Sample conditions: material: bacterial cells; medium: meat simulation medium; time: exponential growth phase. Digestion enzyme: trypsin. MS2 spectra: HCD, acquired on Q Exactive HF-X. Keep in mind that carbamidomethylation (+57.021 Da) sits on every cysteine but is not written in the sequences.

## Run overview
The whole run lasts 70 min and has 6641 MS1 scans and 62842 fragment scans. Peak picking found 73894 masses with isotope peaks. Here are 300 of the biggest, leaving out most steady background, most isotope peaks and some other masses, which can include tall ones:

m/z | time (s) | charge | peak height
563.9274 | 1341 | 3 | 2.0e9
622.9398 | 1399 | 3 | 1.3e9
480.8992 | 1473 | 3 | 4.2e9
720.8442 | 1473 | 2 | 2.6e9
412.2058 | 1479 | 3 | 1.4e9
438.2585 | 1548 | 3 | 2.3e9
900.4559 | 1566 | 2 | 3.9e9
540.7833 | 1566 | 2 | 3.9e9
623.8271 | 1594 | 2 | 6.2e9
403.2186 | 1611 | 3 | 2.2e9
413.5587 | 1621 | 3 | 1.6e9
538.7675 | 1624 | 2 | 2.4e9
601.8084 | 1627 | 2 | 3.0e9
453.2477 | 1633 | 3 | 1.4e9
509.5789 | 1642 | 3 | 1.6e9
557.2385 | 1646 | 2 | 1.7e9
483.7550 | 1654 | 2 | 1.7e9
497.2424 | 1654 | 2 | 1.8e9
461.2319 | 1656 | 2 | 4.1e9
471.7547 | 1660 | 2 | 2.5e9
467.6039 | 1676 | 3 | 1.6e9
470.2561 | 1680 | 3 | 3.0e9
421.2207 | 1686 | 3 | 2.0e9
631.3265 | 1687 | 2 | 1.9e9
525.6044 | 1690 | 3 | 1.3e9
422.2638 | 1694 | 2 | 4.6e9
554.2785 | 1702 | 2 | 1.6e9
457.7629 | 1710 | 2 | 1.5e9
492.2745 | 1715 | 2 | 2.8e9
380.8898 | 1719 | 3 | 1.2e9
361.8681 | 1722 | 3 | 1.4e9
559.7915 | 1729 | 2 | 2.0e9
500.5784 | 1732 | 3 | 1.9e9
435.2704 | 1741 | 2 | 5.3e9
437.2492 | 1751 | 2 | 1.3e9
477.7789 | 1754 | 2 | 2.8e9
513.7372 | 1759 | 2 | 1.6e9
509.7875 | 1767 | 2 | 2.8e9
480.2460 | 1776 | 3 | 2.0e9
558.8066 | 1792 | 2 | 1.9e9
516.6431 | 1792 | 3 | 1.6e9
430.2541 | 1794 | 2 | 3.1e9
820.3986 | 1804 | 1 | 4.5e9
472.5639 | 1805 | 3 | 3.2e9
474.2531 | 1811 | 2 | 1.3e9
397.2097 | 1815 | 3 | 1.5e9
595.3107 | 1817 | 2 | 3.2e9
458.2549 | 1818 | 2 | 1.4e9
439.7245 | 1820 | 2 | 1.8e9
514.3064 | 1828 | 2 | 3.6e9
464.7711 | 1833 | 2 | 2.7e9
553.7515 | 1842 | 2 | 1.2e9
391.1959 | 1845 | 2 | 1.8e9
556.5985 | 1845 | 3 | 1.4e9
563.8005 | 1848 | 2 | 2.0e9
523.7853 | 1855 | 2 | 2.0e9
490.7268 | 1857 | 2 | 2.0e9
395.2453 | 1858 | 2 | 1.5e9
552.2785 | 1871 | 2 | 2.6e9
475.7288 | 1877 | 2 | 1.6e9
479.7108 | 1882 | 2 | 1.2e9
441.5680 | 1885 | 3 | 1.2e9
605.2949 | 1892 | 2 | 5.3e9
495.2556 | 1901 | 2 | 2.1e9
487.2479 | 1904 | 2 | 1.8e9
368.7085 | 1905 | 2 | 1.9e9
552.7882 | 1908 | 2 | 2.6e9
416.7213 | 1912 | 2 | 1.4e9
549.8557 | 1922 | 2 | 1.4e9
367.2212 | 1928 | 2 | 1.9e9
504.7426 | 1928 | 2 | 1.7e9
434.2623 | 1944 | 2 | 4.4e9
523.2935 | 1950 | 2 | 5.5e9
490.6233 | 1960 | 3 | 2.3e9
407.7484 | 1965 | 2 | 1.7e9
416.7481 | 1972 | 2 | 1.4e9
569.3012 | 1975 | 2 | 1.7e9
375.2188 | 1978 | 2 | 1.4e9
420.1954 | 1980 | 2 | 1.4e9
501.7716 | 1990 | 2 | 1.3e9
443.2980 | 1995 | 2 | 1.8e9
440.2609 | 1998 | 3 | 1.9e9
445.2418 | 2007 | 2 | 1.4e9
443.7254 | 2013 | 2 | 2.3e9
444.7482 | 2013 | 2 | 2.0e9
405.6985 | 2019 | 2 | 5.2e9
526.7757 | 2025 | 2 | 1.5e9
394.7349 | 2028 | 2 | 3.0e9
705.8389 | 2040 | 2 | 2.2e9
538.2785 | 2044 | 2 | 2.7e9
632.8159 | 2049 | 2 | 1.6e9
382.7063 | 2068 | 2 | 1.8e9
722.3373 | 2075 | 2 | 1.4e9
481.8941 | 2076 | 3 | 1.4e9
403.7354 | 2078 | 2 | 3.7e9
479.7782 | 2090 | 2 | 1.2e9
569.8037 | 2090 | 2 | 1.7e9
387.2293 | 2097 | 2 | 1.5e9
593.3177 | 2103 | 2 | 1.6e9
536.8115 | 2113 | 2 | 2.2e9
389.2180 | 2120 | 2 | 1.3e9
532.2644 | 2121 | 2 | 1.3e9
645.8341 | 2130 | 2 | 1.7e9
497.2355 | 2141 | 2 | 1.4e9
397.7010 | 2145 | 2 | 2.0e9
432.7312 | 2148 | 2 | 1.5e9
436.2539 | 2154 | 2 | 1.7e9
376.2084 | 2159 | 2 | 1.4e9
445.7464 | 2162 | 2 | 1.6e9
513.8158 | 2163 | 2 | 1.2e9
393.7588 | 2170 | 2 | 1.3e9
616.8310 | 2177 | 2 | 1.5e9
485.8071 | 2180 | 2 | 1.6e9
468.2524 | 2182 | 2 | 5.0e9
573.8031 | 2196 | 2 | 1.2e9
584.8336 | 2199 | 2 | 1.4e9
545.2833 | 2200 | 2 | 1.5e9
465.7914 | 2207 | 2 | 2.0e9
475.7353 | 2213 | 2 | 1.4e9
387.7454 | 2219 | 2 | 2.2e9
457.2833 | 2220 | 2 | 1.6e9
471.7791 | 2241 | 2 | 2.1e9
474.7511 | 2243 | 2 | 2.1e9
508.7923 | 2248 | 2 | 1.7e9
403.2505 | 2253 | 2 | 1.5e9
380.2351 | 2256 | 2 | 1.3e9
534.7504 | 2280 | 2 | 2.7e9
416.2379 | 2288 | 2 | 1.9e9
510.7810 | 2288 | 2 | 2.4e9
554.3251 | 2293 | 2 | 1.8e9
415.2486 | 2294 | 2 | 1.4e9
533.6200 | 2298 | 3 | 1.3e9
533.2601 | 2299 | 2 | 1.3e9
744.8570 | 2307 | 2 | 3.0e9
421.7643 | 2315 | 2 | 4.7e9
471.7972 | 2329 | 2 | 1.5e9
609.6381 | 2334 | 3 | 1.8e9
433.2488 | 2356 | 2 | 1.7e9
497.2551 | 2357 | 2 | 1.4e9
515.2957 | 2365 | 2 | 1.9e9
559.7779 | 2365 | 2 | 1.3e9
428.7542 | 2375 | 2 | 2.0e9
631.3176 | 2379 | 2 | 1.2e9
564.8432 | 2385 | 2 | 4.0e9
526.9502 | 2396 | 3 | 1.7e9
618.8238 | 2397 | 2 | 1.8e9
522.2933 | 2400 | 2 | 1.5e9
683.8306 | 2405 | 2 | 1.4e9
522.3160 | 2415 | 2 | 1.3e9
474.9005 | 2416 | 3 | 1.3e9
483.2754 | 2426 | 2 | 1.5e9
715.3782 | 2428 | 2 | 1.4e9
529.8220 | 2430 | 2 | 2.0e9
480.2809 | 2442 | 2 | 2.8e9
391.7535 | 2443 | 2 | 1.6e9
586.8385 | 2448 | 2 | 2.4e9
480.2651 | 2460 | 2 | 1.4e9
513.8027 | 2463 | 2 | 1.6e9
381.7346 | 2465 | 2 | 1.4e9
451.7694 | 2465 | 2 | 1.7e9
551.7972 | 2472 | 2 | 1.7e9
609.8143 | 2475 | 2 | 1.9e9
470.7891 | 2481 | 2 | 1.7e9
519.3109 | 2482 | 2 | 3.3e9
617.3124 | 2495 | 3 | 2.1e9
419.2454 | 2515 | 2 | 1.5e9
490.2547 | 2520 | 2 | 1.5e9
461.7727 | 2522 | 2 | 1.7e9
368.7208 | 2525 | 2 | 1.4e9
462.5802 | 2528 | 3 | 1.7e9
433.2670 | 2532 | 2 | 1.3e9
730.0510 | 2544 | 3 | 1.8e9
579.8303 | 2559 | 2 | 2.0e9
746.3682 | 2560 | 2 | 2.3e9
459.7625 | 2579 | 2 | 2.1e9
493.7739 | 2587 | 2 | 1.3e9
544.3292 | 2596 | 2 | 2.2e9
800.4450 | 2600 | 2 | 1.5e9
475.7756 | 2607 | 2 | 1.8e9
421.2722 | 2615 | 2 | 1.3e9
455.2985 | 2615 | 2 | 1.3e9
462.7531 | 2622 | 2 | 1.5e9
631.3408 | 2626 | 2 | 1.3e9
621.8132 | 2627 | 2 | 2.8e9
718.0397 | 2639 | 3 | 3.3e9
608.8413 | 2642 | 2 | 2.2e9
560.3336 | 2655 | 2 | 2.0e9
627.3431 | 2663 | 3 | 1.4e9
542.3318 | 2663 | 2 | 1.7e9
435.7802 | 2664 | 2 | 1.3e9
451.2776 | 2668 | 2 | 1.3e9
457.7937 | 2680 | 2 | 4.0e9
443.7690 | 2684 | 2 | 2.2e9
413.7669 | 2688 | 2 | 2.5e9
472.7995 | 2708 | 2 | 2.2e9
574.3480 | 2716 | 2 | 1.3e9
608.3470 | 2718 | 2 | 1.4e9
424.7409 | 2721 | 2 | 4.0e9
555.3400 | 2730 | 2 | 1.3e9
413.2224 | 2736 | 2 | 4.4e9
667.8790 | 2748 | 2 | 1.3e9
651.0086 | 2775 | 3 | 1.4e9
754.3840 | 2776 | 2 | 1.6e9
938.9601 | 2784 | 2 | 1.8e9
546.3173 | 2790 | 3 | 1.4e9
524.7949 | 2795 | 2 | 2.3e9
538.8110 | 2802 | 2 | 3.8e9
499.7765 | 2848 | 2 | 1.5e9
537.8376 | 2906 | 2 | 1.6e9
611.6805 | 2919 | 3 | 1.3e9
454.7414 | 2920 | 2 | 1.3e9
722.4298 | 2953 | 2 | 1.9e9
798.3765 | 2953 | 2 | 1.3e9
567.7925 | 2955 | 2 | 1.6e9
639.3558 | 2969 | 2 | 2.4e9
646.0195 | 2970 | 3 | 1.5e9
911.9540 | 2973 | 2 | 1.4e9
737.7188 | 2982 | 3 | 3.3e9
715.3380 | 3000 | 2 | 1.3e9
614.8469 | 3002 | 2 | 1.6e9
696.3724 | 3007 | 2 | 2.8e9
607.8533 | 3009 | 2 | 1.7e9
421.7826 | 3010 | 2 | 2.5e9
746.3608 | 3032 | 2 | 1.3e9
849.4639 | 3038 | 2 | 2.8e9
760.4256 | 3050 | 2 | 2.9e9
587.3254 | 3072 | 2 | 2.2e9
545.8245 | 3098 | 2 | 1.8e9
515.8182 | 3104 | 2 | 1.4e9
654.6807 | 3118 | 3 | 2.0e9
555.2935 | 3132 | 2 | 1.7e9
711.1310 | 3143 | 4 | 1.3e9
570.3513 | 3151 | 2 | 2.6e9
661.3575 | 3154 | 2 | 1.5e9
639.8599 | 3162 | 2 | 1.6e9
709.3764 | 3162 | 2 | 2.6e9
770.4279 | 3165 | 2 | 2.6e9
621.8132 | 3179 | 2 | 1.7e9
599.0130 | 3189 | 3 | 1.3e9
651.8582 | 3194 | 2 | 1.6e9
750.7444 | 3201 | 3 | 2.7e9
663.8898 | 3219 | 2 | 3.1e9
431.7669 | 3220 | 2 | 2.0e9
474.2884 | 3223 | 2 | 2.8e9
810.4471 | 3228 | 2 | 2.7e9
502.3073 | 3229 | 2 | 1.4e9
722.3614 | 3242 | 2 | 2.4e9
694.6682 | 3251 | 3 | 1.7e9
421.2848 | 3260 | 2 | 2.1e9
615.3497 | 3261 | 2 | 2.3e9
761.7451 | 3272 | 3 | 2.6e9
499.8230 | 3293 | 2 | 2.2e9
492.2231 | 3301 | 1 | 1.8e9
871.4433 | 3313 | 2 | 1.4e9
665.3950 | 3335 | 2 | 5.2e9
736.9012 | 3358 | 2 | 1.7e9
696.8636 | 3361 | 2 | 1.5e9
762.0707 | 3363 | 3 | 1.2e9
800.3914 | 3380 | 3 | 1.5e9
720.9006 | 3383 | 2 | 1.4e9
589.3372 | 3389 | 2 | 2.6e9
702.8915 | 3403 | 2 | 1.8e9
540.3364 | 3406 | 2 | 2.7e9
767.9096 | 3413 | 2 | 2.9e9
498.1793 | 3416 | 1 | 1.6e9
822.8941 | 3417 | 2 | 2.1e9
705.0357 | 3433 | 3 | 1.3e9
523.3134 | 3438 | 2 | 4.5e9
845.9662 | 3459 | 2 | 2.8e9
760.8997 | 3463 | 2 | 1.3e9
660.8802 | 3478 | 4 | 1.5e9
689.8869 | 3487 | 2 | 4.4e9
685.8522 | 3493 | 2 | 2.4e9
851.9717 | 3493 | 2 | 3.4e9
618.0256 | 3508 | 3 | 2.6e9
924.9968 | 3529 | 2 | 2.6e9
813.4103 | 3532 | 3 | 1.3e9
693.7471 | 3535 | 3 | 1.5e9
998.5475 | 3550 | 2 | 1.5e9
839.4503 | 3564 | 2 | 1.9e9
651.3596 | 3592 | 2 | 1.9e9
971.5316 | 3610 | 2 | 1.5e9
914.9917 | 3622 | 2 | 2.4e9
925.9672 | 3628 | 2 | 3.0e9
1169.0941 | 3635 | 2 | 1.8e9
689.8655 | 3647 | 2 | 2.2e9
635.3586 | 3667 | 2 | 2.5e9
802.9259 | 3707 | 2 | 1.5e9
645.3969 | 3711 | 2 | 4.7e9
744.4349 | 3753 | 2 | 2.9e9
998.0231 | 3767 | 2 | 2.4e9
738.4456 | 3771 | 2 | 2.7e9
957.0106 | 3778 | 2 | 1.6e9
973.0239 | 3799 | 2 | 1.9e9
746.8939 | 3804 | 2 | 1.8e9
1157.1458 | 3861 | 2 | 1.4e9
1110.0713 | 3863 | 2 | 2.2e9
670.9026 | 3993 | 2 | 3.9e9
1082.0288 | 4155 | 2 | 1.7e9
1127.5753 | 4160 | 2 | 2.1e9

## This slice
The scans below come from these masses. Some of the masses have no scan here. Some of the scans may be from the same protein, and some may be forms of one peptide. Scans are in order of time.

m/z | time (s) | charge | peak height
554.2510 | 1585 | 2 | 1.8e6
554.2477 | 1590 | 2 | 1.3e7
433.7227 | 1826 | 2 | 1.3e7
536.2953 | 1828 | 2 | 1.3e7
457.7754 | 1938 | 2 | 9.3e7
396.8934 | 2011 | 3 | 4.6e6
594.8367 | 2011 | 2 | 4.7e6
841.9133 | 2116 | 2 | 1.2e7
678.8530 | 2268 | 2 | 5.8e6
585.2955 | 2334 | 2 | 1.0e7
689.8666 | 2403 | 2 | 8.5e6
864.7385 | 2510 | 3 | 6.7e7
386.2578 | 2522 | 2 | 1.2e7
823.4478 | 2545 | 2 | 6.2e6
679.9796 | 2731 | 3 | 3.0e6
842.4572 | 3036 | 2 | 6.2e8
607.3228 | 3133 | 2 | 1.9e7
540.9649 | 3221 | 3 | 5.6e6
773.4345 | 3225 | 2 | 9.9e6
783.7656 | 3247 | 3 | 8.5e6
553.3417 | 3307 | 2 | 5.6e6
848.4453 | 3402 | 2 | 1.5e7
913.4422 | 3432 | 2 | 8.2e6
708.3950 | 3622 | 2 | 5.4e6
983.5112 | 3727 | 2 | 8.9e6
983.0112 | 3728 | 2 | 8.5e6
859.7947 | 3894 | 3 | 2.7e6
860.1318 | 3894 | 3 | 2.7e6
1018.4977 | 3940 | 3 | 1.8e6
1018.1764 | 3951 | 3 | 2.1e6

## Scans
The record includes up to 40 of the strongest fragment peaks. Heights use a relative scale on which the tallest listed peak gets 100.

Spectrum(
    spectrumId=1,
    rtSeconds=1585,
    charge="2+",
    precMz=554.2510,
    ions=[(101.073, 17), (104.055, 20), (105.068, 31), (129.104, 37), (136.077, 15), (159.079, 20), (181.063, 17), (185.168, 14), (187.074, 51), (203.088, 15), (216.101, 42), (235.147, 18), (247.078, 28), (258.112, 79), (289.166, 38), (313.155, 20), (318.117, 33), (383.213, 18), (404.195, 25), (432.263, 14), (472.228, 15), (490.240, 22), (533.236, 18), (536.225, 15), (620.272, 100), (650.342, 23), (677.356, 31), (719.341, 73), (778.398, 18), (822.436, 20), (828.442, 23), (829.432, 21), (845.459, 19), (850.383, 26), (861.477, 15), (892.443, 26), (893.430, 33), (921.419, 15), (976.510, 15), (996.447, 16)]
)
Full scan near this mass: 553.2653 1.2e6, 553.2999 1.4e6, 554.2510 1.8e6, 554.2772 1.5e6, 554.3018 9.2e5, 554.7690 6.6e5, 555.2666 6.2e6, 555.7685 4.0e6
Peak identities: immonium M = 104.055 | a2 = 159.079 | b2 = 187.074 | internal AM = 203.088 | b3 = 258.112 | y3 = 289.166 | y4 = 404.195 | y5 = 533.236 | y6 = 620.272 | y7 = 719.341 | y8 = 850.383 | y9 = 921.419
First choice: GEAMVSEN(+0.98)GGR - 99%
From: TIGR00266 family protein (RAK27_00865, A0AAW9K1D8)

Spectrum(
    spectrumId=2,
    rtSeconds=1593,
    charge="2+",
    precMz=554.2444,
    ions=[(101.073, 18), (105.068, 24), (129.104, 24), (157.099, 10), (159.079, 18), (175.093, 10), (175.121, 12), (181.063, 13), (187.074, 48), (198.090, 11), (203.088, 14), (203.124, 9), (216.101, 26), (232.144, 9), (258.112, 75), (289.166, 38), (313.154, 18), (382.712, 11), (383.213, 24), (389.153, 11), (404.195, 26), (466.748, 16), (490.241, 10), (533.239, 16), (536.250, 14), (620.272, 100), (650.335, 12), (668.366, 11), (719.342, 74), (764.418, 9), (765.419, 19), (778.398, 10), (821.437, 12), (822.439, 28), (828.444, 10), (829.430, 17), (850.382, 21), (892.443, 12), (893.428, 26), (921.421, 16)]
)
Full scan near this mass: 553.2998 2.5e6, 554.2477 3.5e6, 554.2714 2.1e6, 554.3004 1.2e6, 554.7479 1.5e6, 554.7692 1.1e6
The same precursor as scan 1 and at about the same time. Shared peaks include that scan's b3, y3, y4, y5, y6, y7, y8 and y9.
Peak identities: a2 = 159.079 | internal AM-CO = 175.093 | y1 = 175.121 | b2 = 187.074 | internal AM = 203.088 | y2 = 232.144 | b3 = 258.112 | y3 = 289.166 | b4 = 389.153 | y4 = 404.195 | y5 = 533.239 | y6 = 620.272 | y7 = 719.342 | y8 = 850.382 | y9 = 921.421
First choice: GEAMVSEN(+0.98)GGR - 99%
From: TIGR00266 family protein (RAK27_00865, A0AAW9K1D8)

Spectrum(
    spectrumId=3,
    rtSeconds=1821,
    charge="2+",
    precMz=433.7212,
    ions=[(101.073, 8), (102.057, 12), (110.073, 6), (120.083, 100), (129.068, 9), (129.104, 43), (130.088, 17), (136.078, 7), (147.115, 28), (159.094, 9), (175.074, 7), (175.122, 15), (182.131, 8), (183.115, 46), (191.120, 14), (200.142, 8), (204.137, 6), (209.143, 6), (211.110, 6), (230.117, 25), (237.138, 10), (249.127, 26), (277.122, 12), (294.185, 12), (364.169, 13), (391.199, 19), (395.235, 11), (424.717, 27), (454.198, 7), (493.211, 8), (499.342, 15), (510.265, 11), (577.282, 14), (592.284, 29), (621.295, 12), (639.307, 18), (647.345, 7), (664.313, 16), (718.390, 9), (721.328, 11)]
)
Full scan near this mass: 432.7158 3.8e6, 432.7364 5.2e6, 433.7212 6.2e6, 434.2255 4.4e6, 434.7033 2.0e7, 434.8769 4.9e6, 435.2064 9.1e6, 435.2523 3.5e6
Peak identities: a1 = 101.073 | immonium E = 102.057 | immonium F = 120.083 | y1-H2O = 129.104 | y1-NH3 = 130.088 | y1 = 147.115 | a2 = 200.142 | b2-NH3 = 211.110 | internal TF = 249.127 | y2 = 294.185 | y3 = 395.235 | prec-H2O++ = 424.717 | b4-H2O = 454.198 | y4 = 510.265 | y5-H2O = 621.295 | y5 = 639.307
First choice: QVEDTFK - 95%
From: RidA family protein (RAK27_04400, A0AAW9K375)
Likely also present: FEVECGK, 2+, precursor 434.70. Ions: y2 = 204.137 | b2 = 277.122 | y3 = 364.169 | y4 = 493.211 | y5 = 592.284 | y6 = 721.328

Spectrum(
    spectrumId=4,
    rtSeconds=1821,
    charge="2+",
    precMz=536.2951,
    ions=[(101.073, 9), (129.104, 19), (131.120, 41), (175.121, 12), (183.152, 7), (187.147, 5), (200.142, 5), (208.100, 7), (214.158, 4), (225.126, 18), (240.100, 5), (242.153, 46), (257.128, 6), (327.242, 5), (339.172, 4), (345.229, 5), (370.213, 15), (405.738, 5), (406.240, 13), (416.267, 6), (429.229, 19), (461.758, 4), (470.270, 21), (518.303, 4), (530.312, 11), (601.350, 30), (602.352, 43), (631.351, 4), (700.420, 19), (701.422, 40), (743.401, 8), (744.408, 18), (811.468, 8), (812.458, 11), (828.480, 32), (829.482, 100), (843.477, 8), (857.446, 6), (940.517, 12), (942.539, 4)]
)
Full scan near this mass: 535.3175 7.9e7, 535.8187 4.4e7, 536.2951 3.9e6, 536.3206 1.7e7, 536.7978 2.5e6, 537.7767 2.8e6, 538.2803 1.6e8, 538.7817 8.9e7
Peak identities: a2 = 187.147 | y8++ = 429.229 | y6 = 631.351 | y8 = 857.446
First choice: LTPEEANVAK - 60%
From: PBP1A family penicillin-binding protein (RAK27_15570, A0AAW9JZI9), if the peptide is right

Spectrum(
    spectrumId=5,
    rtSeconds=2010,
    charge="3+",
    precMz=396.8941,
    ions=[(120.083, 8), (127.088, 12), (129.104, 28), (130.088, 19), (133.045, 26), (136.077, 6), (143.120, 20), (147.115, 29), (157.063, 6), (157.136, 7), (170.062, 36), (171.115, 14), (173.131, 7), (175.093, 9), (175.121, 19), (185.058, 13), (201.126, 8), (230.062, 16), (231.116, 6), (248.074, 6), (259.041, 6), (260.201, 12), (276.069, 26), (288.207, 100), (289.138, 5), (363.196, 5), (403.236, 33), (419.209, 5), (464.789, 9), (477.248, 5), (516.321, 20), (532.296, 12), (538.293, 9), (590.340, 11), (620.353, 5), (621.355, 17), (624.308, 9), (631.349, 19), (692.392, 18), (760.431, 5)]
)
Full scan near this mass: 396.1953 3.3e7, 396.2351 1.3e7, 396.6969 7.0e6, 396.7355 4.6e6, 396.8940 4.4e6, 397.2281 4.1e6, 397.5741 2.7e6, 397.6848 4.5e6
Peak identities: y1-NH3 = 130.088 | y1 = 147.115 | a2 = 201.126 | y9++ = 538.293 | y6 = 760.431
First choice: IDSLLKDEQK - 90%
From: PBP1A family penicillin-binding protein (RAK27_15570, A0AAW9JZI9)

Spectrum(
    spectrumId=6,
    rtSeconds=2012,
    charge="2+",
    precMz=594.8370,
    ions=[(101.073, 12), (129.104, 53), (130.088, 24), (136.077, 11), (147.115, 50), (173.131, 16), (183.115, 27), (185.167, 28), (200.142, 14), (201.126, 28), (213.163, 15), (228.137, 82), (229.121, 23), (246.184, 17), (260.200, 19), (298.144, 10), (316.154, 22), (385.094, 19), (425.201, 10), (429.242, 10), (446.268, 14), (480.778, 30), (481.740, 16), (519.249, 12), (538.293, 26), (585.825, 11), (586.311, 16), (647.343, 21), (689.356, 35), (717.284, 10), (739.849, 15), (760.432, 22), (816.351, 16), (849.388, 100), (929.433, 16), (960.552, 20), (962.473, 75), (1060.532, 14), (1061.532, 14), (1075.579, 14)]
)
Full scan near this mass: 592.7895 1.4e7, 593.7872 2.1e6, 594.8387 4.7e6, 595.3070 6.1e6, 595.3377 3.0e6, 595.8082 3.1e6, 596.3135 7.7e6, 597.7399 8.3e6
Same neutral mass as scan 5, in a different charge state and at about the same time. The peaks in common include that scan's y1, y6 and y9++.
Peak identities: immonium Q = 101.073 | y1-H2O = 129.104 | y1-NH3 = 130.088 | y1 = 147.115 | a2 = 201.126 | b2 = 229.121 | b3-H2O = 298.144 | b3 = 316.154 | b4 = 429.242 | y8++ = 480.778 | y4 = 519.249 | y9++ = 538.293 | prec-H2O++ = 585.825 | y5 = 647.343 | y6 = 760.432 | y8 = 960.552 | y9 = 1075.579
First choice: IDSLLKDEQK - 99%
From: PBP1A family penicillin-binding protein (RAK27_15570, A0AAW9JZI9)

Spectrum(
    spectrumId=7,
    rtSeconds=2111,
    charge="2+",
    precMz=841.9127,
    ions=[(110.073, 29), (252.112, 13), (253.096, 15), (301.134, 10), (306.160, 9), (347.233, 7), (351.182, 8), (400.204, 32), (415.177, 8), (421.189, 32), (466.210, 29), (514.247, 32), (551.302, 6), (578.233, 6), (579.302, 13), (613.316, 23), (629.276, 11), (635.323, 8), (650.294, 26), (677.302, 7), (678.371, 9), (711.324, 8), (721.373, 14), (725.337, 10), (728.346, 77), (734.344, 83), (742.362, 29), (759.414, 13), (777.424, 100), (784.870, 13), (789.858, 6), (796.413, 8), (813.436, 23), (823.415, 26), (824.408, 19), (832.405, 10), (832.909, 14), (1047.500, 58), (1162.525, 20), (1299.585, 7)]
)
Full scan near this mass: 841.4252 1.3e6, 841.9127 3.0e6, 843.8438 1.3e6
Peak identities: nothing assigned
First choice: not identified

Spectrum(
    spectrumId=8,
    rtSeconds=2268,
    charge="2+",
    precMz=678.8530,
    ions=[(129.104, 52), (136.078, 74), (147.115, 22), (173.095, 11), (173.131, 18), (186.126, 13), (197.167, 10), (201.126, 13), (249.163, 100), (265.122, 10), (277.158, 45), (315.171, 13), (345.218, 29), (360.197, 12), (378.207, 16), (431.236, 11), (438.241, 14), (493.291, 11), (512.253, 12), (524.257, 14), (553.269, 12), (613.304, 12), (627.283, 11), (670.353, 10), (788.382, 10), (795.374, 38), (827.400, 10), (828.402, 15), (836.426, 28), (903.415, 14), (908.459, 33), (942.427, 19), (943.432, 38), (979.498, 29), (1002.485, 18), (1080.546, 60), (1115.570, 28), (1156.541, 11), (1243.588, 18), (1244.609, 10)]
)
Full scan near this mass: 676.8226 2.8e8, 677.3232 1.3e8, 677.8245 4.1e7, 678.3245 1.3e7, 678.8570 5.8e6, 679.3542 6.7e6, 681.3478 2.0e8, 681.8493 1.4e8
Peak identities: y1-H2O = 129.104 | immonium Y = 136.078 | y1 = 147.115 | internal TA = 173.095 | a2 = 249.163 | internal YT = 265.122 | b2 = 277.158 | b3-H2O = 360.197 | b3 = 378.207 | b4-H2O = 431.236 | y3 = 438.241 | y4 = 553.269 | y10-H2O++ = 613.304 | y6 = 795.374 | y7 = 908.459 | y8 = 979.498 | y9 = 1080.546
First choice: IYTALNQDYQK - 99%
From: PBP1A family penicillin-binding protein (RAK27_15570, A0AAW9JZI9)
Likely also present: LSNVDSIDYSSR, 2+, precursor 678.33. Ions: b2 = 201.126 | b3 = 315.171 | y4 = 512.253 | y5 = 627.283 | y7 = 827.400 | y8 = 942.427

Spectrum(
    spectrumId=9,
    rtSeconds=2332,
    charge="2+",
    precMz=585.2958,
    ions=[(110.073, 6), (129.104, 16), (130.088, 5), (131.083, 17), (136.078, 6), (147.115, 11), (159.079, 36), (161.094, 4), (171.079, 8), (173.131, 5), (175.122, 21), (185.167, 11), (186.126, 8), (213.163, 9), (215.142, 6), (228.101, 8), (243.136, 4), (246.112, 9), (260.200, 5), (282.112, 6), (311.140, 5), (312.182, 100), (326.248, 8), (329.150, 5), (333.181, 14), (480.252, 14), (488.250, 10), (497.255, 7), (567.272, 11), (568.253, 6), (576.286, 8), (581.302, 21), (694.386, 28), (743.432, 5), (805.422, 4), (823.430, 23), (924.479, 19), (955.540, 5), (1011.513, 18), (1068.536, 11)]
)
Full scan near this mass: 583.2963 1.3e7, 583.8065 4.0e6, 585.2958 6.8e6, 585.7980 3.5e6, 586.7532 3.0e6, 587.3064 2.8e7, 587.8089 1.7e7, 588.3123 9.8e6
Peak identities: y1-H2O = 129.104 | y1-NH3 = 130.088 | a2 = 131.083 | y1 = 147.115 | b2 = 159.079 | internal LT = 215.142 | b3-H2O = 228.101 | internal EL = 243.136 | b3 = 246.112 | b4-H2O = 329.150 | y3 = 333.181 | y4 = 480.252 | y9-H2O++ = 497.255 | prec-H2O++ = 576.286 | y5 = 581.302 | y6 = 694.386 | y7-H2O = 805.422 | y7 = 823.430 | y8 = 924.479 | y9 = 1011.513 | y10 = 1068.536
First choice: TGSTELTFGEK - 99%
From: PBP1A family penicillin-binding protein (RAK27_15570, A0AAW9JZI9)

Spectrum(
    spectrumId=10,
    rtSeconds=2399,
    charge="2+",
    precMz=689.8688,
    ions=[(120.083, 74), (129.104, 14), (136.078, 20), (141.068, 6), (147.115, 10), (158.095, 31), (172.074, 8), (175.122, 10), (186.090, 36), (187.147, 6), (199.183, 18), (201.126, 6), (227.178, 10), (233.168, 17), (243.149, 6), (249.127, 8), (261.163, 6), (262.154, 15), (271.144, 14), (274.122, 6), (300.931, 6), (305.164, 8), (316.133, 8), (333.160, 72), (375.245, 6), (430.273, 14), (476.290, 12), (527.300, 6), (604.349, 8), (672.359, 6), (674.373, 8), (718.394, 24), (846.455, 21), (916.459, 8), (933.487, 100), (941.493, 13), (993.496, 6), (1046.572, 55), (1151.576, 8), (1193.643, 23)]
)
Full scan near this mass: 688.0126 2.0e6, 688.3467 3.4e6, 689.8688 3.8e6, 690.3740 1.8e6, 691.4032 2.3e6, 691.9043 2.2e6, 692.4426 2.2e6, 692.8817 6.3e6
Peak identities: immonium F = 120.083 | a2 = 158.095 | y1 = 175.122 | b2 = 186.090 | internal LS = 201.126 | internal FL-CO = 233.168 | internal FL = 261.163 | y2 = 262.154 | a3 = 305.164 | b3-NH3 = 316.133 | b3 = 333.160 | y4 = 476.290 | y5 = 604.349 | y6 = 718.394 | y7 = 846.455 | y8-NH3 = 916.459 | y8 = 933.487 | y9 = 1046.572 | y10 = 1193.643
First choice: NAFLSQNQTLSR - 99%
From: PBP1A family penicillin-binding protein (RAK27_15570, A0AAW9JZI9)

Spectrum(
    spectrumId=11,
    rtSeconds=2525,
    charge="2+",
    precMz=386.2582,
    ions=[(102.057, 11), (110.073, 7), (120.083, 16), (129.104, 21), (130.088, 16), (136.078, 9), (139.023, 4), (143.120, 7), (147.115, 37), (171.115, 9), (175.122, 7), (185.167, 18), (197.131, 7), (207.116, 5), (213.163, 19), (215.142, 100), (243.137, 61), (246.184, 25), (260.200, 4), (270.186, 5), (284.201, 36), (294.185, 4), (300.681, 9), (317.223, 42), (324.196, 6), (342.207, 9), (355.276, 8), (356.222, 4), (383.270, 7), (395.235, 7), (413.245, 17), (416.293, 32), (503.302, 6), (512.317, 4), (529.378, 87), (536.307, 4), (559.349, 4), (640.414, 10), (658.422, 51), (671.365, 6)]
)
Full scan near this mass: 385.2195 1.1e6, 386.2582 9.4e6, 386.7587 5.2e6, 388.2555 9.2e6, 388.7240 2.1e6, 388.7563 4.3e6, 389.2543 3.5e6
Peak identities: immonium E = 102.057 | y1-H2O = 129.104 | y1-NH3 = 130.088 | internal VA-CO = 143.120 | y1 = 147.115 | internal VA = 171.115 | internal IV-CO = 185.167 | internal IV = 213.163 | a2 = 215.142 | b2 = 243.137 | y2 = 246.184 | internal VAV = 270.186 | internal IVA = 284.201 | y3 = 317.223 | internal EIV-H2O = 324.196 | internal EIV = 342.207 | b3 = 356.222 | internal IVAV = 383.270 | internal EIVA = 413.245 | y4 = 416.293 | y5 = 529.378 | y6-H2O = 640.414 | y6 = 658.422
First choice: LEIVAVK - 99%
From: TIGR00266 family protein (RAK27_00865, A0AAW9K1D8)

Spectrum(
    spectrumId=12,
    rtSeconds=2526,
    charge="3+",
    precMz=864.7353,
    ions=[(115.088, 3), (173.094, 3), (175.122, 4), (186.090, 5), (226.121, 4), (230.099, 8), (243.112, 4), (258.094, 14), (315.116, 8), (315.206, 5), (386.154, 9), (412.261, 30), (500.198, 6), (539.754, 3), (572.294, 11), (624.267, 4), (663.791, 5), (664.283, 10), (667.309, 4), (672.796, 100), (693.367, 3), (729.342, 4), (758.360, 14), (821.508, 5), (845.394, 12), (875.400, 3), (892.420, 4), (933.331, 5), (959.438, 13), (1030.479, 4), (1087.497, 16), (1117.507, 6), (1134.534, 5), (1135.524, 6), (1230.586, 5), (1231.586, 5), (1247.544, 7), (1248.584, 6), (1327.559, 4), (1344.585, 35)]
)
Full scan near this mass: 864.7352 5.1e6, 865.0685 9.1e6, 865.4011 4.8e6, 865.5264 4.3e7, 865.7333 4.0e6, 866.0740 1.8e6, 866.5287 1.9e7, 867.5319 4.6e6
Peak identities: nothing assigned
First choice: no peptide assigned

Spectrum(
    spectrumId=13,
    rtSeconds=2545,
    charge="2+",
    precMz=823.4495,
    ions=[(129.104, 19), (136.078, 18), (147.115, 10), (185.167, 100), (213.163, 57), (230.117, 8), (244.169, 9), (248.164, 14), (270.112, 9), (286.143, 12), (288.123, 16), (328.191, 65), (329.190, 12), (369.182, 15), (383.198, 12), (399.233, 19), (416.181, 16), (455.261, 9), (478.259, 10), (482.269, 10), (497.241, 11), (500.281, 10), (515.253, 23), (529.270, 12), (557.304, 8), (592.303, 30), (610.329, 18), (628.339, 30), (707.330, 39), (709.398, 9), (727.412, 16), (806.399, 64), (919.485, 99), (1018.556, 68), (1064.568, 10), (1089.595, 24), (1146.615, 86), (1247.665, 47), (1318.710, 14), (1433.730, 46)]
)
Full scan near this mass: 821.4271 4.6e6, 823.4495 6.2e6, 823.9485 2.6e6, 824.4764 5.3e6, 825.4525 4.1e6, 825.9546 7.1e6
Peak identities: y1-H2O = 129.104 | y1 = 147.115 | a2 = 185.167 | b2 = 213.163 | internal ATG = 230.117 | y2 = 248.164 | internal DAT-H2O = 270.112 | internal VDA = 286.143 | internal DAT = 288.123 | b3 = 328.191 | internal TGAV = 329.190 | b4 = 399.233 | y4 = 478.259 | b5-H2O = 482.269 | b5 = 500.281 | b6 = 557.304 | y5 = 592.303 | b7-H2O = 610.329 | b7 = 628.339 | y6 = 707.330 | b8-H2O = 709.398 | b8 = 727.412 | y7 = 806.399 | y8 = 919.485 | y9 = 1018.556 | y10 = 1089.595 | y11 = 1146.615 | y12 = 1247.665 | y13 = 1318.710 | y14 = 1433.730
First choice: IVDATGAVIVDNTETK - 99%
From: PBP1A family penicillin-binding protein (RAK27_15570, A0AAW9JZI9)

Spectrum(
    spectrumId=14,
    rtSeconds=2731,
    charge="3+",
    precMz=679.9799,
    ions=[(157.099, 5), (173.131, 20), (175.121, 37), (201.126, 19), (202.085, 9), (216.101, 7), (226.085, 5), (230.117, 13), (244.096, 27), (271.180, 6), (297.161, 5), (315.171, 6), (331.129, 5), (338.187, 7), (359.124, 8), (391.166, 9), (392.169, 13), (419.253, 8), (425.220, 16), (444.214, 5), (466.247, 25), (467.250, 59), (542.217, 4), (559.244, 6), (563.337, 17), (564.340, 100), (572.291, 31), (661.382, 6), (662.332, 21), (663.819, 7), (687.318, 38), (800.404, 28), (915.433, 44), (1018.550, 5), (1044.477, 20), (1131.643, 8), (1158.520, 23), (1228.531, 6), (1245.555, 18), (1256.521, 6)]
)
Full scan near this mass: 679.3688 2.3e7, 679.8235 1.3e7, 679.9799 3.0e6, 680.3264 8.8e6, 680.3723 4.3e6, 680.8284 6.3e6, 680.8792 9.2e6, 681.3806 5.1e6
Peak identities: a2 = 157.099 | y1 = 175.121 | y11++ = 663.819
First choice: SPSYYNPIDHMDNSIER - 45%
From: PBP1A family penicillin-binding protein (RAK27_15570, A0AAW9JZI9), if the peptide is right

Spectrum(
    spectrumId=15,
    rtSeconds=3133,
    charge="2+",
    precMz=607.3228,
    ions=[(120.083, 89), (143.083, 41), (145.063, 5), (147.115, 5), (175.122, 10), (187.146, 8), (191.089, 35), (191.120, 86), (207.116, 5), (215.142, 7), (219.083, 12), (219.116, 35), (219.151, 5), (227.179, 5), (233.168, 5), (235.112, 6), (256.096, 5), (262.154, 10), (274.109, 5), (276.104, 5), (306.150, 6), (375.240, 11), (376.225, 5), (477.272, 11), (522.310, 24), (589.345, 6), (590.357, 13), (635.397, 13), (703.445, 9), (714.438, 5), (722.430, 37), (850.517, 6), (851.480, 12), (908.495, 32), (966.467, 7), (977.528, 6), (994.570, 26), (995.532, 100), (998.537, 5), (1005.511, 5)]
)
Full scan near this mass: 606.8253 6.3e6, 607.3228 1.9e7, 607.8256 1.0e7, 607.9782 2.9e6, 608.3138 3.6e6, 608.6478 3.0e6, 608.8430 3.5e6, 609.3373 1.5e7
Peak identities: immonium F = 120.083 | internal SG = 145.063 | y1 = 175.122 | a2 = 191.120 | internal FS-CO = 207.116 | b2 = 219.116 | internal FS = 235.112 | internal SGE-H2O = 256.096 | y2 = 262.154 | internal SGE = 274.109 | b3 = 306.150 | y3 = 375.240 | y4 = 522.310 | y5 = 635.397 | y6 = 722.430 | y7 = 851.480 | y8 = 908.495 | y9 = 995.532
First choice: AFSGESLFLSR - 99%
From: TIGR00266 family protein (RAK27_00865, A0AAW9K1D8)

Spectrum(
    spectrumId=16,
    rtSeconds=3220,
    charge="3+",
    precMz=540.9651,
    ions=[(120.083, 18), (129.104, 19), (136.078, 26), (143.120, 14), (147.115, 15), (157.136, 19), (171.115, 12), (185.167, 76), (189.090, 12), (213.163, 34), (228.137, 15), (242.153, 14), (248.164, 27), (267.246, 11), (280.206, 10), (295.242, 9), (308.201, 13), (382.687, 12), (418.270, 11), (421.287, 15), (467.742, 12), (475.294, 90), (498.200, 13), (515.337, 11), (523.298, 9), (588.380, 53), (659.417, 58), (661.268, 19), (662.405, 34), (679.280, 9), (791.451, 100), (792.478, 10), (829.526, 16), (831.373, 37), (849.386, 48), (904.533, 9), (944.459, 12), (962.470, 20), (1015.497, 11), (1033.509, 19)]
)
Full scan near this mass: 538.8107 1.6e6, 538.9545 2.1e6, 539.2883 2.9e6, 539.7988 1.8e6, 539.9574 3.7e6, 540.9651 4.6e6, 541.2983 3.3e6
Peak identities: y1-H2O = 129.104 | immonium Y = 136.078 | internal LG-CO = 143.120 | y1 = 147.115 | internal LG = 171.115 | internal LGG = 228.137 | internal GLA = 242.153 | y2 = 248.164 | y4 = 418.270 | y5 = 475.294 | b4-H2O = 498.200 | y6 = 588.380 | y7 = 659.417 | b5-H2O = 661.268 | b5 = 679.280 | y9 = 829.526 | b7-H2O = 831.373 | b7 = 849.386 | b8-H2O = 944.459 | b8 = 962.470 | b9-H2O = 1015.497 | b9 = 1033.509
First choice: EDDRYLGLALGGLTK - 99%
From: PBP1A family penicillin-binding protein (RAK27_15570, A0AAW9JZI9)

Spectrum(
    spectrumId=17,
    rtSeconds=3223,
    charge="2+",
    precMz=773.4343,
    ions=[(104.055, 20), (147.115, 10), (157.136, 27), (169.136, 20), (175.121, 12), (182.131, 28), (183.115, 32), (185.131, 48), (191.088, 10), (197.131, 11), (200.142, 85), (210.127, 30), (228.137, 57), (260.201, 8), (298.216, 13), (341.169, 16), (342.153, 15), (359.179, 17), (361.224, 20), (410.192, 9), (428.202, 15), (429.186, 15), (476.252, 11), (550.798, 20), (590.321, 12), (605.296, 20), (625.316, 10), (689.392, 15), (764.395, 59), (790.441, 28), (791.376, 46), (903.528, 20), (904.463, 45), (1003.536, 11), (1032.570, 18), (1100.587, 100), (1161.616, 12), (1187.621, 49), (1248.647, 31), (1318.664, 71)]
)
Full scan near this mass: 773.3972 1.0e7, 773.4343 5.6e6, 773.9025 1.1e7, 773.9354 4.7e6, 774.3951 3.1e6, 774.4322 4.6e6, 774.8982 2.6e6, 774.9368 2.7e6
Peak identities: y1 = 147.115 | a2 = 157.136 | b2 = 185.131 | y2 = 260.201 | b3 = 298.216 | y6 = 689.392 | y7 = 790.441 | y8 = 903.528 | y9 = 1032.570 | y10 = 1161.616 | y11 = 1248.647
First choice: ALLSEELTSDNIIK - 99%
From: RidA family protein (RAK27_04400, A0AAW9K375)

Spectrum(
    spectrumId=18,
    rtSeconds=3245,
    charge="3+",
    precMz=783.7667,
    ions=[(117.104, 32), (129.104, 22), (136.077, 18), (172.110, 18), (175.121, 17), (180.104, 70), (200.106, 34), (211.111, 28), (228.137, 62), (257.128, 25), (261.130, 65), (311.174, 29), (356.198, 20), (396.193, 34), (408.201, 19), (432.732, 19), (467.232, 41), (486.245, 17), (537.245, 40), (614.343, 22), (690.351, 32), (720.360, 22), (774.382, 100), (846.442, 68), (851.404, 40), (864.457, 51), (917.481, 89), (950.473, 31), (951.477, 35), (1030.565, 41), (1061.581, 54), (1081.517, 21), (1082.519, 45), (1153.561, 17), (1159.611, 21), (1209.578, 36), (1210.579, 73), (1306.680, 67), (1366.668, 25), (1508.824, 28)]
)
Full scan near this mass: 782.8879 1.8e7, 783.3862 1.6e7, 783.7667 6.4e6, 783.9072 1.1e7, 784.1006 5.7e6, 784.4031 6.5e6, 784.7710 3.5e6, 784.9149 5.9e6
Peak identities: y1-H2O = 129.104 | immonium Y = 136.077 | b2-NH3 = 211.111 | b2 = 228.137 | y8++ = 432.732 | internal PGSIM = 486.245 | internal PGSIMK = 614.343 | y8-H2O = 846.442 | y8 = 864.457 | y20++ = 1061.581 | y14 = 1508.824
First choice: VQPGSIMKPLAVYTPALESGYK - 60%
From: PBP1A family penicillin-binding protein (RAK27_15570, A0AAW9JZI9), if the peptide is right
Likely also present: QAGVGAMVMSEISER, 2+, precursor 782.88. Ions: y1 = 175.121 | b2 = 200.106 | b3 = 257.128 | b4 = 356.198 | y6 = 720.360 | y7 = 851.404 | y8 = 950.473 | y9 = 1081.517 | y11 = 1209.578

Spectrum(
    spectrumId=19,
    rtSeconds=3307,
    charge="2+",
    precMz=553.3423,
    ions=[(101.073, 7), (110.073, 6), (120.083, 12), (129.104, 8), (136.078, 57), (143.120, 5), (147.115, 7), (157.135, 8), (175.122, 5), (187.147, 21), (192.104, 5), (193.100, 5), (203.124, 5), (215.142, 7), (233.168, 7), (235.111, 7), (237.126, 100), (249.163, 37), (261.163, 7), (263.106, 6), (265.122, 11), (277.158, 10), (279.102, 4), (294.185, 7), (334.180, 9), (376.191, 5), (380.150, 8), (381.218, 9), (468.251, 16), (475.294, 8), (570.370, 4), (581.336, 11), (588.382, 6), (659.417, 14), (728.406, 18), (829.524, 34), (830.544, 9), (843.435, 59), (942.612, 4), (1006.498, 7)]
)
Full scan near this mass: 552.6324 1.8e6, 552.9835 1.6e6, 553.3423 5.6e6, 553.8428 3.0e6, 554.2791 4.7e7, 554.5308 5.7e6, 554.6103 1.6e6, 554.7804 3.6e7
Relative to scan 16, the neutral mass is about 515.20 Da lighter. Recurring here: scan 16's y1, y5, y6, y7 and y9. Moved by the same mass: that scan's b7 to 334.180 (b3 here).
Peak identities: y1-H2O = 129.104 | immonium Y = 136.078 | y1 = 147.115 | a2 = 249.163 | b2 = 277.158 | b3 = 334.180 | y5 = 475.294 | y6-H2O = 570.370 | y6 = 588.382 | y7 = 659.417 | y9 = 829.524 | y10 = 942.612
First choice: YLGLALGGLTK - 99%
From: PBP1A family penicillin-binding protein (RAK27_15570, A0AAW9JZI9)

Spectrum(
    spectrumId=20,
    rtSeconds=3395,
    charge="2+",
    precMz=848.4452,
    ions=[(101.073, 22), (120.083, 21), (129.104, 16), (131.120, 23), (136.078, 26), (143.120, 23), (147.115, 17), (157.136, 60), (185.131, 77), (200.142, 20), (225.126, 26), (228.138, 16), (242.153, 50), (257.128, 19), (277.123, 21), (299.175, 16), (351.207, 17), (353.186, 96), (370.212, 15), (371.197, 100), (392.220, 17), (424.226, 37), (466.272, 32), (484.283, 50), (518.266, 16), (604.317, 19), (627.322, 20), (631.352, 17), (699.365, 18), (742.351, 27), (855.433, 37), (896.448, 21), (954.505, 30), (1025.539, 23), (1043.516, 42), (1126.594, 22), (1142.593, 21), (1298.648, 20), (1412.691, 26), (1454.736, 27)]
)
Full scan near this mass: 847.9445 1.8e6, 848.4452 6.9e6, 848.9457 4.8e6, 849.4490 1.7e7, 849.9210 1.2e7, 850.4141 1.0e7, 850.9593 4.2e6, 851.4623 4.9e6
Peak identities: immonium Q = 101.073 | immonium F = 120.083 | y1-H2O = 129.104 | y1 = 147.115 | b2-NH3 = 225.126 | b2 = 242.153 | b3 = 299.175 | y4 = 392.220 | y13++ = 699.365 | y8 = 896.448 | y9 = 1043.516 | y10 = 1142.593 | y14 = 1454.736
First choice: LQGPGTVFFEIDGSTK - 90%
From: TIGR00266 family protein (RAK27_00865, A0AAW9K1D8)

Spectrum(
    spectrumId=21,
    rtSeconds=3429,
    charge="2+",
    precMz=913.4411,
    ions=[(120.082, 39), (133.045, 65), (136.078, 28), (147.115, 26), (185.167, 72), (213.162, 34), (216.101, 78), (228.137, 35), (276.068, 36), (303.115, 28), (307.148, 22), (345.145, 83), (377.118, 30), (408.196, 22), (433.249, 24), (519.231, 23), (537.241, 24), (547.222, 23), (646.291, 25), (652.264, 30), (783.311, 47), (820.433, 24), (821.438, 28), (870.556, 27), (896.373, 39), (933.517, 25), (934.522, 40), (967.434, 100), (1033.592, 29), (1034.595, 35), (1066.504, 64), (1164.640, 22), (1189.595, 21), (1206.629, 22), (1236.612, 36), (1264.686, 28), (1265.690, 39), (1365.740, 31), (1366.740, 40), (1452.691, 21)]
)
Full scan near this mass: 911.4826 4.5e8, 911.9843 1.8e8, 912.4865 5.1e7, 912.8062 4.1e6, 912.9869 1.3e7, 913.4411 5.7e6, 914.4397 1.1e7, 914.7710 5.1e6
Peak identities: immonium C(cam) = 133.045 | y1 = 147.115 | a2 = 185.167 | b2 = 213.162 | y2 = 307.148 | internal CDT = 377.118 | y3 = 408.196 | y4-H2O = 519.231 | y4 = 537.241 | b6 = 646.291 | y5 = 652.264 | y6 = 783.311 | y8 = 967.434 | y9 = 1066.504 | y11 = 1236.612 | y13 = 1452.691
First choice: LVCDTGLVALMDETCK at M+1 - 99%
From: TIGR00266 family protein (RAK27_00865, A0AAW9K1D8)

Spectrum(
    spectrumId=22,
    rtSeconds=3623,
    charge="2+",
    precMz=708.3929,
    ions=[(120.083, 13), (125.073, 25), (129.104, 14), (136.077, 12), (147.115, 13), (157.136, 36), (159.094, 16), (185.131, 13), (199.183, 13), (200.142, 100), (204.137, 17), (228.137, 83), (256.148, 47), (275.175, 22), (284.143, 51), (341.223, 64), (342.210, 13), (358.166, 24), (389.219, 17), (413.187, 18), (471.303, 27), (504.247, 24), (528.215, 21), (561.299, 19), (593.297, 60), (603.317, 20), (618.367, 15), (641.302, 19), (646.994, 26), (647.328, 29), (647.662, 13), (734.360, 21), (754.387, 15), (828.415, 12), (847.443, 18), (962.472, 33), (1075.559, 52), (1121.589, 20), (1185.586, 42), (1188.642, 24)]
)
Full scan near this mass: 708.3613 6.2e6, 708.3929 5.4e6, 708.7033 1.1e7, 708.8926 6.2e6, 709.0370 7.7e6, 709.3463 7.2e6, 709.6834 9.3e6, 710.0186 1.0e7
Peak identities: y1-H2O = 129.104 | y1 = 147.115 | a2 = 200.142 | b2 = 228.137 | y2 = 275.175 | b3 = 341.223 | y3 = 389.219 | y4 = 504.247 | y5 = 603.317 | y6 = 734.360 | y7 = 847.443 | y8 = 962.472 | y9 = 1075.559 | y10 = 1188.642
First choice: NLILDLMVDNQK - 99%
From: PBP1A family penicillin-binding protein (RAK27_15570, A0AAW9JZI9)

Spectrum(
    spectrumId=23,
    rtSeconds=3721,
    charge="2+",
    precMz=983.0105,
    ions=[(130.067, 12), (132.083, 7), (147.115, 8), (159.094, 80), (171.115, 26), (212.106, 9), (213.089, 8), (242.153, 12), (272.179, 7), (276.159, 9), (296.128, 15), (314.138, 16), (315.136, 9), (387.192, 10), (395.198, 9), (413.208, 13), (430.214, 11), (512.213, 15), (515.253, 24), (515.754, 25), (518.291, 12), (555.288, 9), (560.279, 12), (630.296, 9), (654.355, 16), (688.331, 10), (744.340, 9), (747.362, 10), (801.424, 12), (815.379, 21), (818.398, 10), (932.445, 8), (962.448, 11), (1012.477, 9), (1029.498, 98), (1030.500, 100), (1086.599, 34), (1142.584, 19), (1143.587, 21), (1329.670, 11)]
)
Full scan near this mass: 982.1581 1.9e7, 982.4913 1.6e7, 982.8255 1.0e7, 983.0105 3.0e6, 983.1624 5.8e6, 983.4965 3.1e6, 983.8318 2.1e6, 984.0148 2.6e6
Peak identities: y1 = 147.115 | y2 = 276.159 | y4 = 518.291 | y14++ = 801.424 | y9 = 1086.599
First choice: YSIEGDTLPVVICELEK - 90%
From: TIGR00266 family protein (RAK27_00865, A0AAW9K1D8)
Likely also present: VAAPDTVFPFGQAENAWLPNANDIEEK, 3+, precursor 981.82. Ions: b2 = 171.115 | b3 = 242.153 | b6 = 555.288 | b7 = 654.355 | y6 = 747.362 | y7 = 818.398 | y8 = 932.445 | y9 = 1029.498 | y10 = 1142.584

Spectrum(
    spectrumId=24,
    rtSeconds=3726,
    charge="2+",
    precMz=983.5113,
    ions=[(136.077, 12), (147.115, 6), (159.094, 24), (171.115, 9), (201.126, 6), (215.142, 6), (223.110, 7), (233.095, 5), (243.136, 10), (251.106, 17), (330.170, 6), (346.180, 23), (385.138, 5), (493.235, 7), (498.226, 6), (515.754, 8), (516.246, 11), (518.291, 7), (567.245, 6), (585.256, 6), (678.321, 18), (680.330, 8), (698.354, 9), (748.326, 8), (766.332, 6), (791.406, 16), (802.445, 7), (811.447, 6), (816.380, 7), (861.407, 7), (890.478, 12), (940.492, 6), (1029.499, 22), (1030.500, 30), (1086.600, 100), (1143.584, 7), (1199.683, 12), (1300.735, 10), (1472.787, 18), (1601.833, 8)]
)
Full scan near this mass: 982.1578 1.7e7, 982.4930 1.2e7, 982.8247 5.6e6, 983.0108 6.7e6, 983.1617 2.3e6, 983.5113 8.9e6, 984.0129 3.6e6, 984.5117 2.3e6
Peak identities: immonium Y = 136.077 | y1 = 147.115 | internal SI = 201.126 | internal TL = 215.142 | a2 = 223.110 | b2-H2O = 233.095 | internal IE = 243.136 | b2 = 251.106 | internal SIE = 330.170 | b3-H2O = 346.180 | b4 = 493.235 | y4 = 518.291 | y5 = 678.321 | b7-H2O = 748.326 | b7 = 766.332 | y6 = 791.406 | b8-H2O = 861.407 | y7 = 890.478 | y9 = 1086.600 | y10 = 1199.683 | y11 = 1300.735 | y13 = 1472.787 | y14 = 1601.833
First choice: YSIEGDTLPVVICELEK at M+1 - 99%
From: TIGR00266 family protein (RAK27_00865, A0AAW9K1D8)

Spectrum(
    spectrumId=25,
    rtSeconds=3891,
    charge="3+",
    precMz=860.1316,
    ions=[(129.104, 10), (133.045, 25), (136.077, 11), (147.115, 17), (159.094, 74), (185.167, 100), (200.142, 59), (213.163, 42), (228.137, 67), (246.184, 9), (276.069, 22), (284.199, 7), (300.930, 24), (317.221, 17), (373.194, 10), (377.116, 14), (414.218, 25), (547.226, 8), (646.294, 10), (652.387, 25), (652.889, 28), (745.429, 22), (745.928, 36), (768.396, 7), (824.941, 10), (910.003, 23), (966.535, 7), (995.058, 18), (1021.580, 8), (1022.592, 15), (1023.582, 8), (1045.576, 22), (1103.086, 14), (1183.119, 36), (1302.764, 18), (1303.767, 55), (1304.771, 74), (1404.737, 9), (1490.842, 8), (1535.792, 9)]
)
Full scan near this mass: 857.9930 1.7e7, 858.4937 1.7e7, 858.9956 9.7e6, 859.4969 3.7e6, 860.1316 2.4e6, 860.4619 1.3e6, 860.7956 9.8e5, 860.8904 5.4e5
Peak identities: y1-H2O = 129.104 | immonium C(cam) = 133.045 | y1 = 147.115 | a2 = 185.167 | b2 = 213.163 | y2 = 246.184 | internal LVA = 284.199 | y3 = 317.221 | b3 = 373.194 | internal CDT = 377.116 | b6 = 646.294 | y13++ = 768.396 | y14++ = 824.941 | y16++ = 910.003 | y17++ = 966.535 | y18++ = 995.058 | y19++ = 1045.576 | y20++ = 1103.086 | y21++ = 1183.119 | y12 = 1404.737 | y13 = 1535.792
First choice: LVCDTGLVALMDETCKLEIVAVK at M+1 - 99%
From: TIGR00266 family protein (RAK27_00865, A0AAW9K1D8)

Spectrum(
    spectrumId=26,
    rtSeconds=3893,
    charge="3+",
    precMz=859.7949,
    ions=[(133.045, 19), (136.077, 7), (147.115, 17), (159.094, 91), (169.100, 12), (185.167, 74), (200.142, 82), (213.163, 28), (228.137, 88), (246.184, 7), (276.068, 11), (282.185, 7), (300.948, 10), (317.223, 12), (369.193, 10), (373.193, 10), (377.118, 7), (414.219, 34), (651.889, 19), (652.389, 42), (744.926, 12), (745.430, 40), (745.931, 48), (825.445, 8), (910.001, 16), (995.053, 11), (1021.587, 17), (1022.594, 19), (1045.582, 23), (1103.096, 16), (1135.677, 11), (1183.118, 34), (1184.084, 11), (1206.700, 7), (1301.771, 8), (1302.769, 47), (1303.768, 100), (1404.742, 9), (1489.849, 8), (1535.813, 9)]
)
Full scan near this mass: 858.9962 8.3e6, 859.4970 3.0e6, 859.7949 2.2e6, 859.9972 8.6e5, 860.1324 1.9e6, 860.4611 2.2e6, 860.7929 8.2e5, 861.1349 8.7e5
Compared with scan 11, this peptide measures about 1805.86 Da heavier. Shared peaks include scan 11's y1, y2 and y3.
Peak identities: immonium C(cam) = 133.045 | y1 = 147.115 | a2 = 185.167 | b2 = 213.163 | y2 = 246.184 | y3 = 317.223 | b3 = 373.193 | internal CDT = 377.118 | y16++ = 910.001 | y18++ = 995.053 | y19++ = 1045.582 | y20++ = 1103.096 | y21++ = 1183.118 | y13 = 1535.813
First choice: LVCDTGLVALMDETCKLEIVAVK - 90%
From: TIGR00266 family protein (RAK27_00865, A0AAW9K1D8)

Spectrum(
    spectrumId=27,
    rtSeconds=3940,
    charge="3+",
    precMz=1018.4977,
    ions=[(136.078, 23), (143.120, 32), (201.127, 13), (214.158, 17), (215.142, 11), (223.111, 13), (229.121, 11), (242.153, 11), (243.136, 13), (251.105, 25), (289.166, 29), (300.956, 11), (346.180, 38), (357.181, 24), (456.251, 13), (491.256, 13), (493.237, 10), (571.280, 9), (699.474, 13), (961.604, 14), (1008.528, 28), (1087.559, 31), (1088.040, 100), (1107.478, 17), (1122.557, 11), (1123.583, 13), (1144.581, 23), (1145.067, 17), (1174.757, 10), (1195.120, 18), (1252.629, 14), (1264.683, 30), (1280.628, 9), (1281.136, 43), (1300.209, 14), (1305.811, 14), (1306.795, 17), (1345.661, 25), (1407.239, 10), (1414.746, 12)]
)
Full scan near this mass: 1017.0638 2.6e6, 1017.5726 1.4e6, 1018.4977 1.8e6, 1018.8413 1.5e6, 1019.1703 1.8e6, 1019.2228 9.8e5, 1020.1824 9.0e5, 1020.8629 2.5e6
Peak identities: immonium Y = 136.078 | internal SI = 201.127 | internal TL = 215.142 | a2 = 223.111 | internal IE = 243.136 | b2 = 251.105 | y3 = 289.166 | b3-H2O = 346.180 | b4 = 493.237 | y20++ = 1088.040 | y11 = 1107.478 | y21++ = 1144.581 | y22++ = 1195.120 | y23++ = 1252.629 | y24++ = 1281.136 | y25++ = 1345.661
First choice: YSIEGDTLPVVICELEKGEAMVSEN(+0.98)GGR - 80%
From: TIGR00266 family protein (RAK27_00865, A0AAW9K1D8), if the peptide is right

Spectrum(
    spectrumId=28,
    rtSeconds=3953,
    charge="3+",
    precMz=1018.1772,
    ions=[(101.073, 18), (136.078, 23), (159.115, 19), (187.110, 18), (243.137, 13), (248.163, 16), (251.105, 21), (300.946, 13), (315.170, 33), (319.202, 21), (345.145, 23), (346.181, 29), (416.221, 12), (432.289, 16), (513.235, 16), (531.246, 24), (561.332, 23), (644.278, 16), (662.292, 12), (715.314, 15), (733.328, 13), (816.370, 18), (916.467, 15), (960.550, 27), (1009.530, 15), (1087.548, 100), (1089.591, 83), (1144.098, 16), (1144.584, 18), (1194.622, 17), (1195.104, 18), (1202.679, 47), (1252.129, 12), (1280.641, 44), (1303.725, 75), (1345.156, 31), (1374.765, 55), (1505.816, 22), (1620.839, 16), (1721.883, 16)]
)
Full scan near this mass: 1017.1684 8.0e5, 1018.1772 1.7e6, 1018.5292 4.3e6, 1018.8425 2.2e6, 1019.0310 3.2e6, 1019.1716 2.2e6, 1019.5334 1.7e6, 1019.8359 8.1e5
Peak identities: immonium Y = 136.078 | b2 = 251.105 | b3-H2O = 346.181 | y20++ = 1087.548 | y21++ = 1144.098 | y22++ = 1194.622 | y23++ = 1252.129 | y24++ = 1280.641 | y25++ = 1345.156
First choice: YSIEGDTLPVVICELEKGEAMVSENGGR - 60%
From: TIGR00266 family protein (RAK27_00865, A0AAW9K1D8), if the peptide is right
Likely also present: SVQTDMATIENTAIELATK, 2+, precursor 1018.53. Ions: b2 = 187.110 | y2 = 248.163 | b3 = 315.170 | y3 = 319.202 | b4 = 416.221 | y4 = 432.289 | b5 = 531.246 | y5 = 561.332 | b6 = 662.292 | b7 = 733.328 | y9 = 960.550 | y10 = 1089.591 | y11 = 1202.679 | y12 = 1303.725 | y13 = 1374.765 | y14 = 1505.816 | y15 = 1620.839 | y16 = 1721.883

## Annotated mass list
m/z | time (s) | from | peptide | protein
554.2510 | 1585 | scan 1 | GEAMVSEN(+0.98)GGR | TIGR00266 family protein (A0AAW9K1D8)
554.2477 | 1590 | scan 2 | GEAMVSEN(+0.98)GGR | TIGR00266 family protein (A0AAW9K1D8)
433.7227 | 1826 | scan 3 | QVEDTFK | RidA family protein (A0AAW9K375)
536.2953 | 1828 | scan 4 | LTPEEANVAK (uncertain) | PBP1A family penicillin-binding protein (A0AAW9JZI9), if the peptide is right
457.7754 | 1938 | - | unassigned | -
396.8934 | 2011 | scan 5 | IDSLLKDEQK | PBP1A family penicillin-binding protein (A0AAW9JZI9)
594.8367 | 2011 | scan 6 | IDSLLKDEQK | PBP1A family penicillin-binding protein (A0AAW9JZI9)
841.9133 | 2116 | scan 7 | unassigned | -
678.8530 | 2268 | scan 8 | IYTALNQDYQK | PBP1A family penicillin-binding protein (A0AAW9JZI9)
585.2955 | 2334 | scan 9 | TGSTELTFGEK | PBP1A family penicillin-binding protein (A0AAW9JZI9)
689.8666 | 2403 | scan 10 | NAFLSQNQTLSR | PBP1A family penicillin-binding protein (A0AAW9JZI9)
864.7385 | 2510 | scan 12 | unassigned | -
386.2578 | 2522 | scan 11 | LEIVAVK | TIGR00266 family protein (A0AAW9K1D8)
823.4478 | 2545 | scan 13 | IVDATGAVIVDNTETK | PBP1A family penicillin-binding protein (A0AAW9JZI9)
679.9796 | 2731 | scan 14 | SPSYYNPIDHMDNSIER (only a guess) | PBP1A family penicillin-binding protein (A0AAW9JZI9), if the peptide is right
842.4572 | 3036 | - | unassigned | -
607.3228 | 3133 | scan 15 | AFSGESLFLSR | TIGR00266 family protein (A0AAW9K1D8)
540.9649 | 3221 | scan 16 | EDDRYLGLALGGLTK | PBP1A family penicillin-binding protein (A0AAW9JZI9)
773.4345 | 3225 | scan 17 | ALLSEELTSDNIIK | RidA family protein (A0AAW9K375)
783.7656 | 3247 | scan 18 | VQPGSIMKPLAVYTPALESGYK (uncertain) | PBP1A family penicillin-binding protein (A0AAW9JZI9), if the peptide is right
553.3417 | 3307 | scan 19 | YLGLALGGLTK | PBP1A family penicillin-binding protein (A0AAW9JZI9)
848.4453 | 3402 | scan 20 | LQGPGTVFFEIDGSTK | TIGR00266 family protein (A0AAW9K1D8)
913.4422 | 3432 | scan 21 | LVCDTGLVALMDETCK at M+1 | TIGR00266 family protein (A0AAW9K1D8)
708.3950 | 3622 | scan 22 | NLILDLMVDNQK | PBP1A family penicillin-binding protein (A0AAW9JZI9)
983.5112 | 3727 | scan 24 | YSIEGDTLPVVICELEK at M+1 | TIGR00266 family protein (A0AAW9K1D8)
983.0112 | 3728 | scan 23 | YSIEGDTLPVVICELEK | TIGR00266 family protein (A0AAW9K1D8)
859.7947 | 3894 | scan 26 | LVCDTGLVALMDETCKLEIVAVK | TIGR00266 family protein (A0AAW9K1D8)
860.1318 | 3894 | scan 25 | LVCDTGLVALMDETCKLEIVAVK at M+1 | TIGR00266 family protein (A0AAW9K1D8)
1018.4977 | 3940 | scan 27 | YSIEGDTLPVVICELEKGEAMVSEN(+0.98)GGR (uncertain) | TIGR00266 family protein (A0AAW9K1D8), if the peptide is right
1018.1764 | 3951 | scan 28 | YSIEGDTLPVVICELEKGEAMVSENGGR (uncertain) | TIGR00266 family protein (A0AAW9K1D8), if the peptide is right

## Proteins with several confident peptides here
- Scans 1, 2, 11, 15, 20, 21, 23, 24, 25 and 26: 7 peptides of TIGR00266 family protein (RAK27_00865, A0AAW9K1D8). These scans cover residues 3-30, 54-64, 133-148 and 158-180 of its 224 residues. Scans 27 and 28 may belong here too.
- Scans 3 and 17: 2 peptides of RidA family protein (RAK27_04400, A0AAW9K375). These scans cover residues 53-59 and 64-77 of its 130 residues.
- Scans 5, 6, 8, 9, 10, 13, 16, 19 and 22: 8 peptides of PBP1A family penicillin-binding protein (RAK27_15570, A0AAW9JZI9). These scans cover residues 161-172, 256-267, 324-334, 414-423, 482-496, 525-540 and 580-590 of its 708 residues. Scans 4, 14 and 18 may belong here too.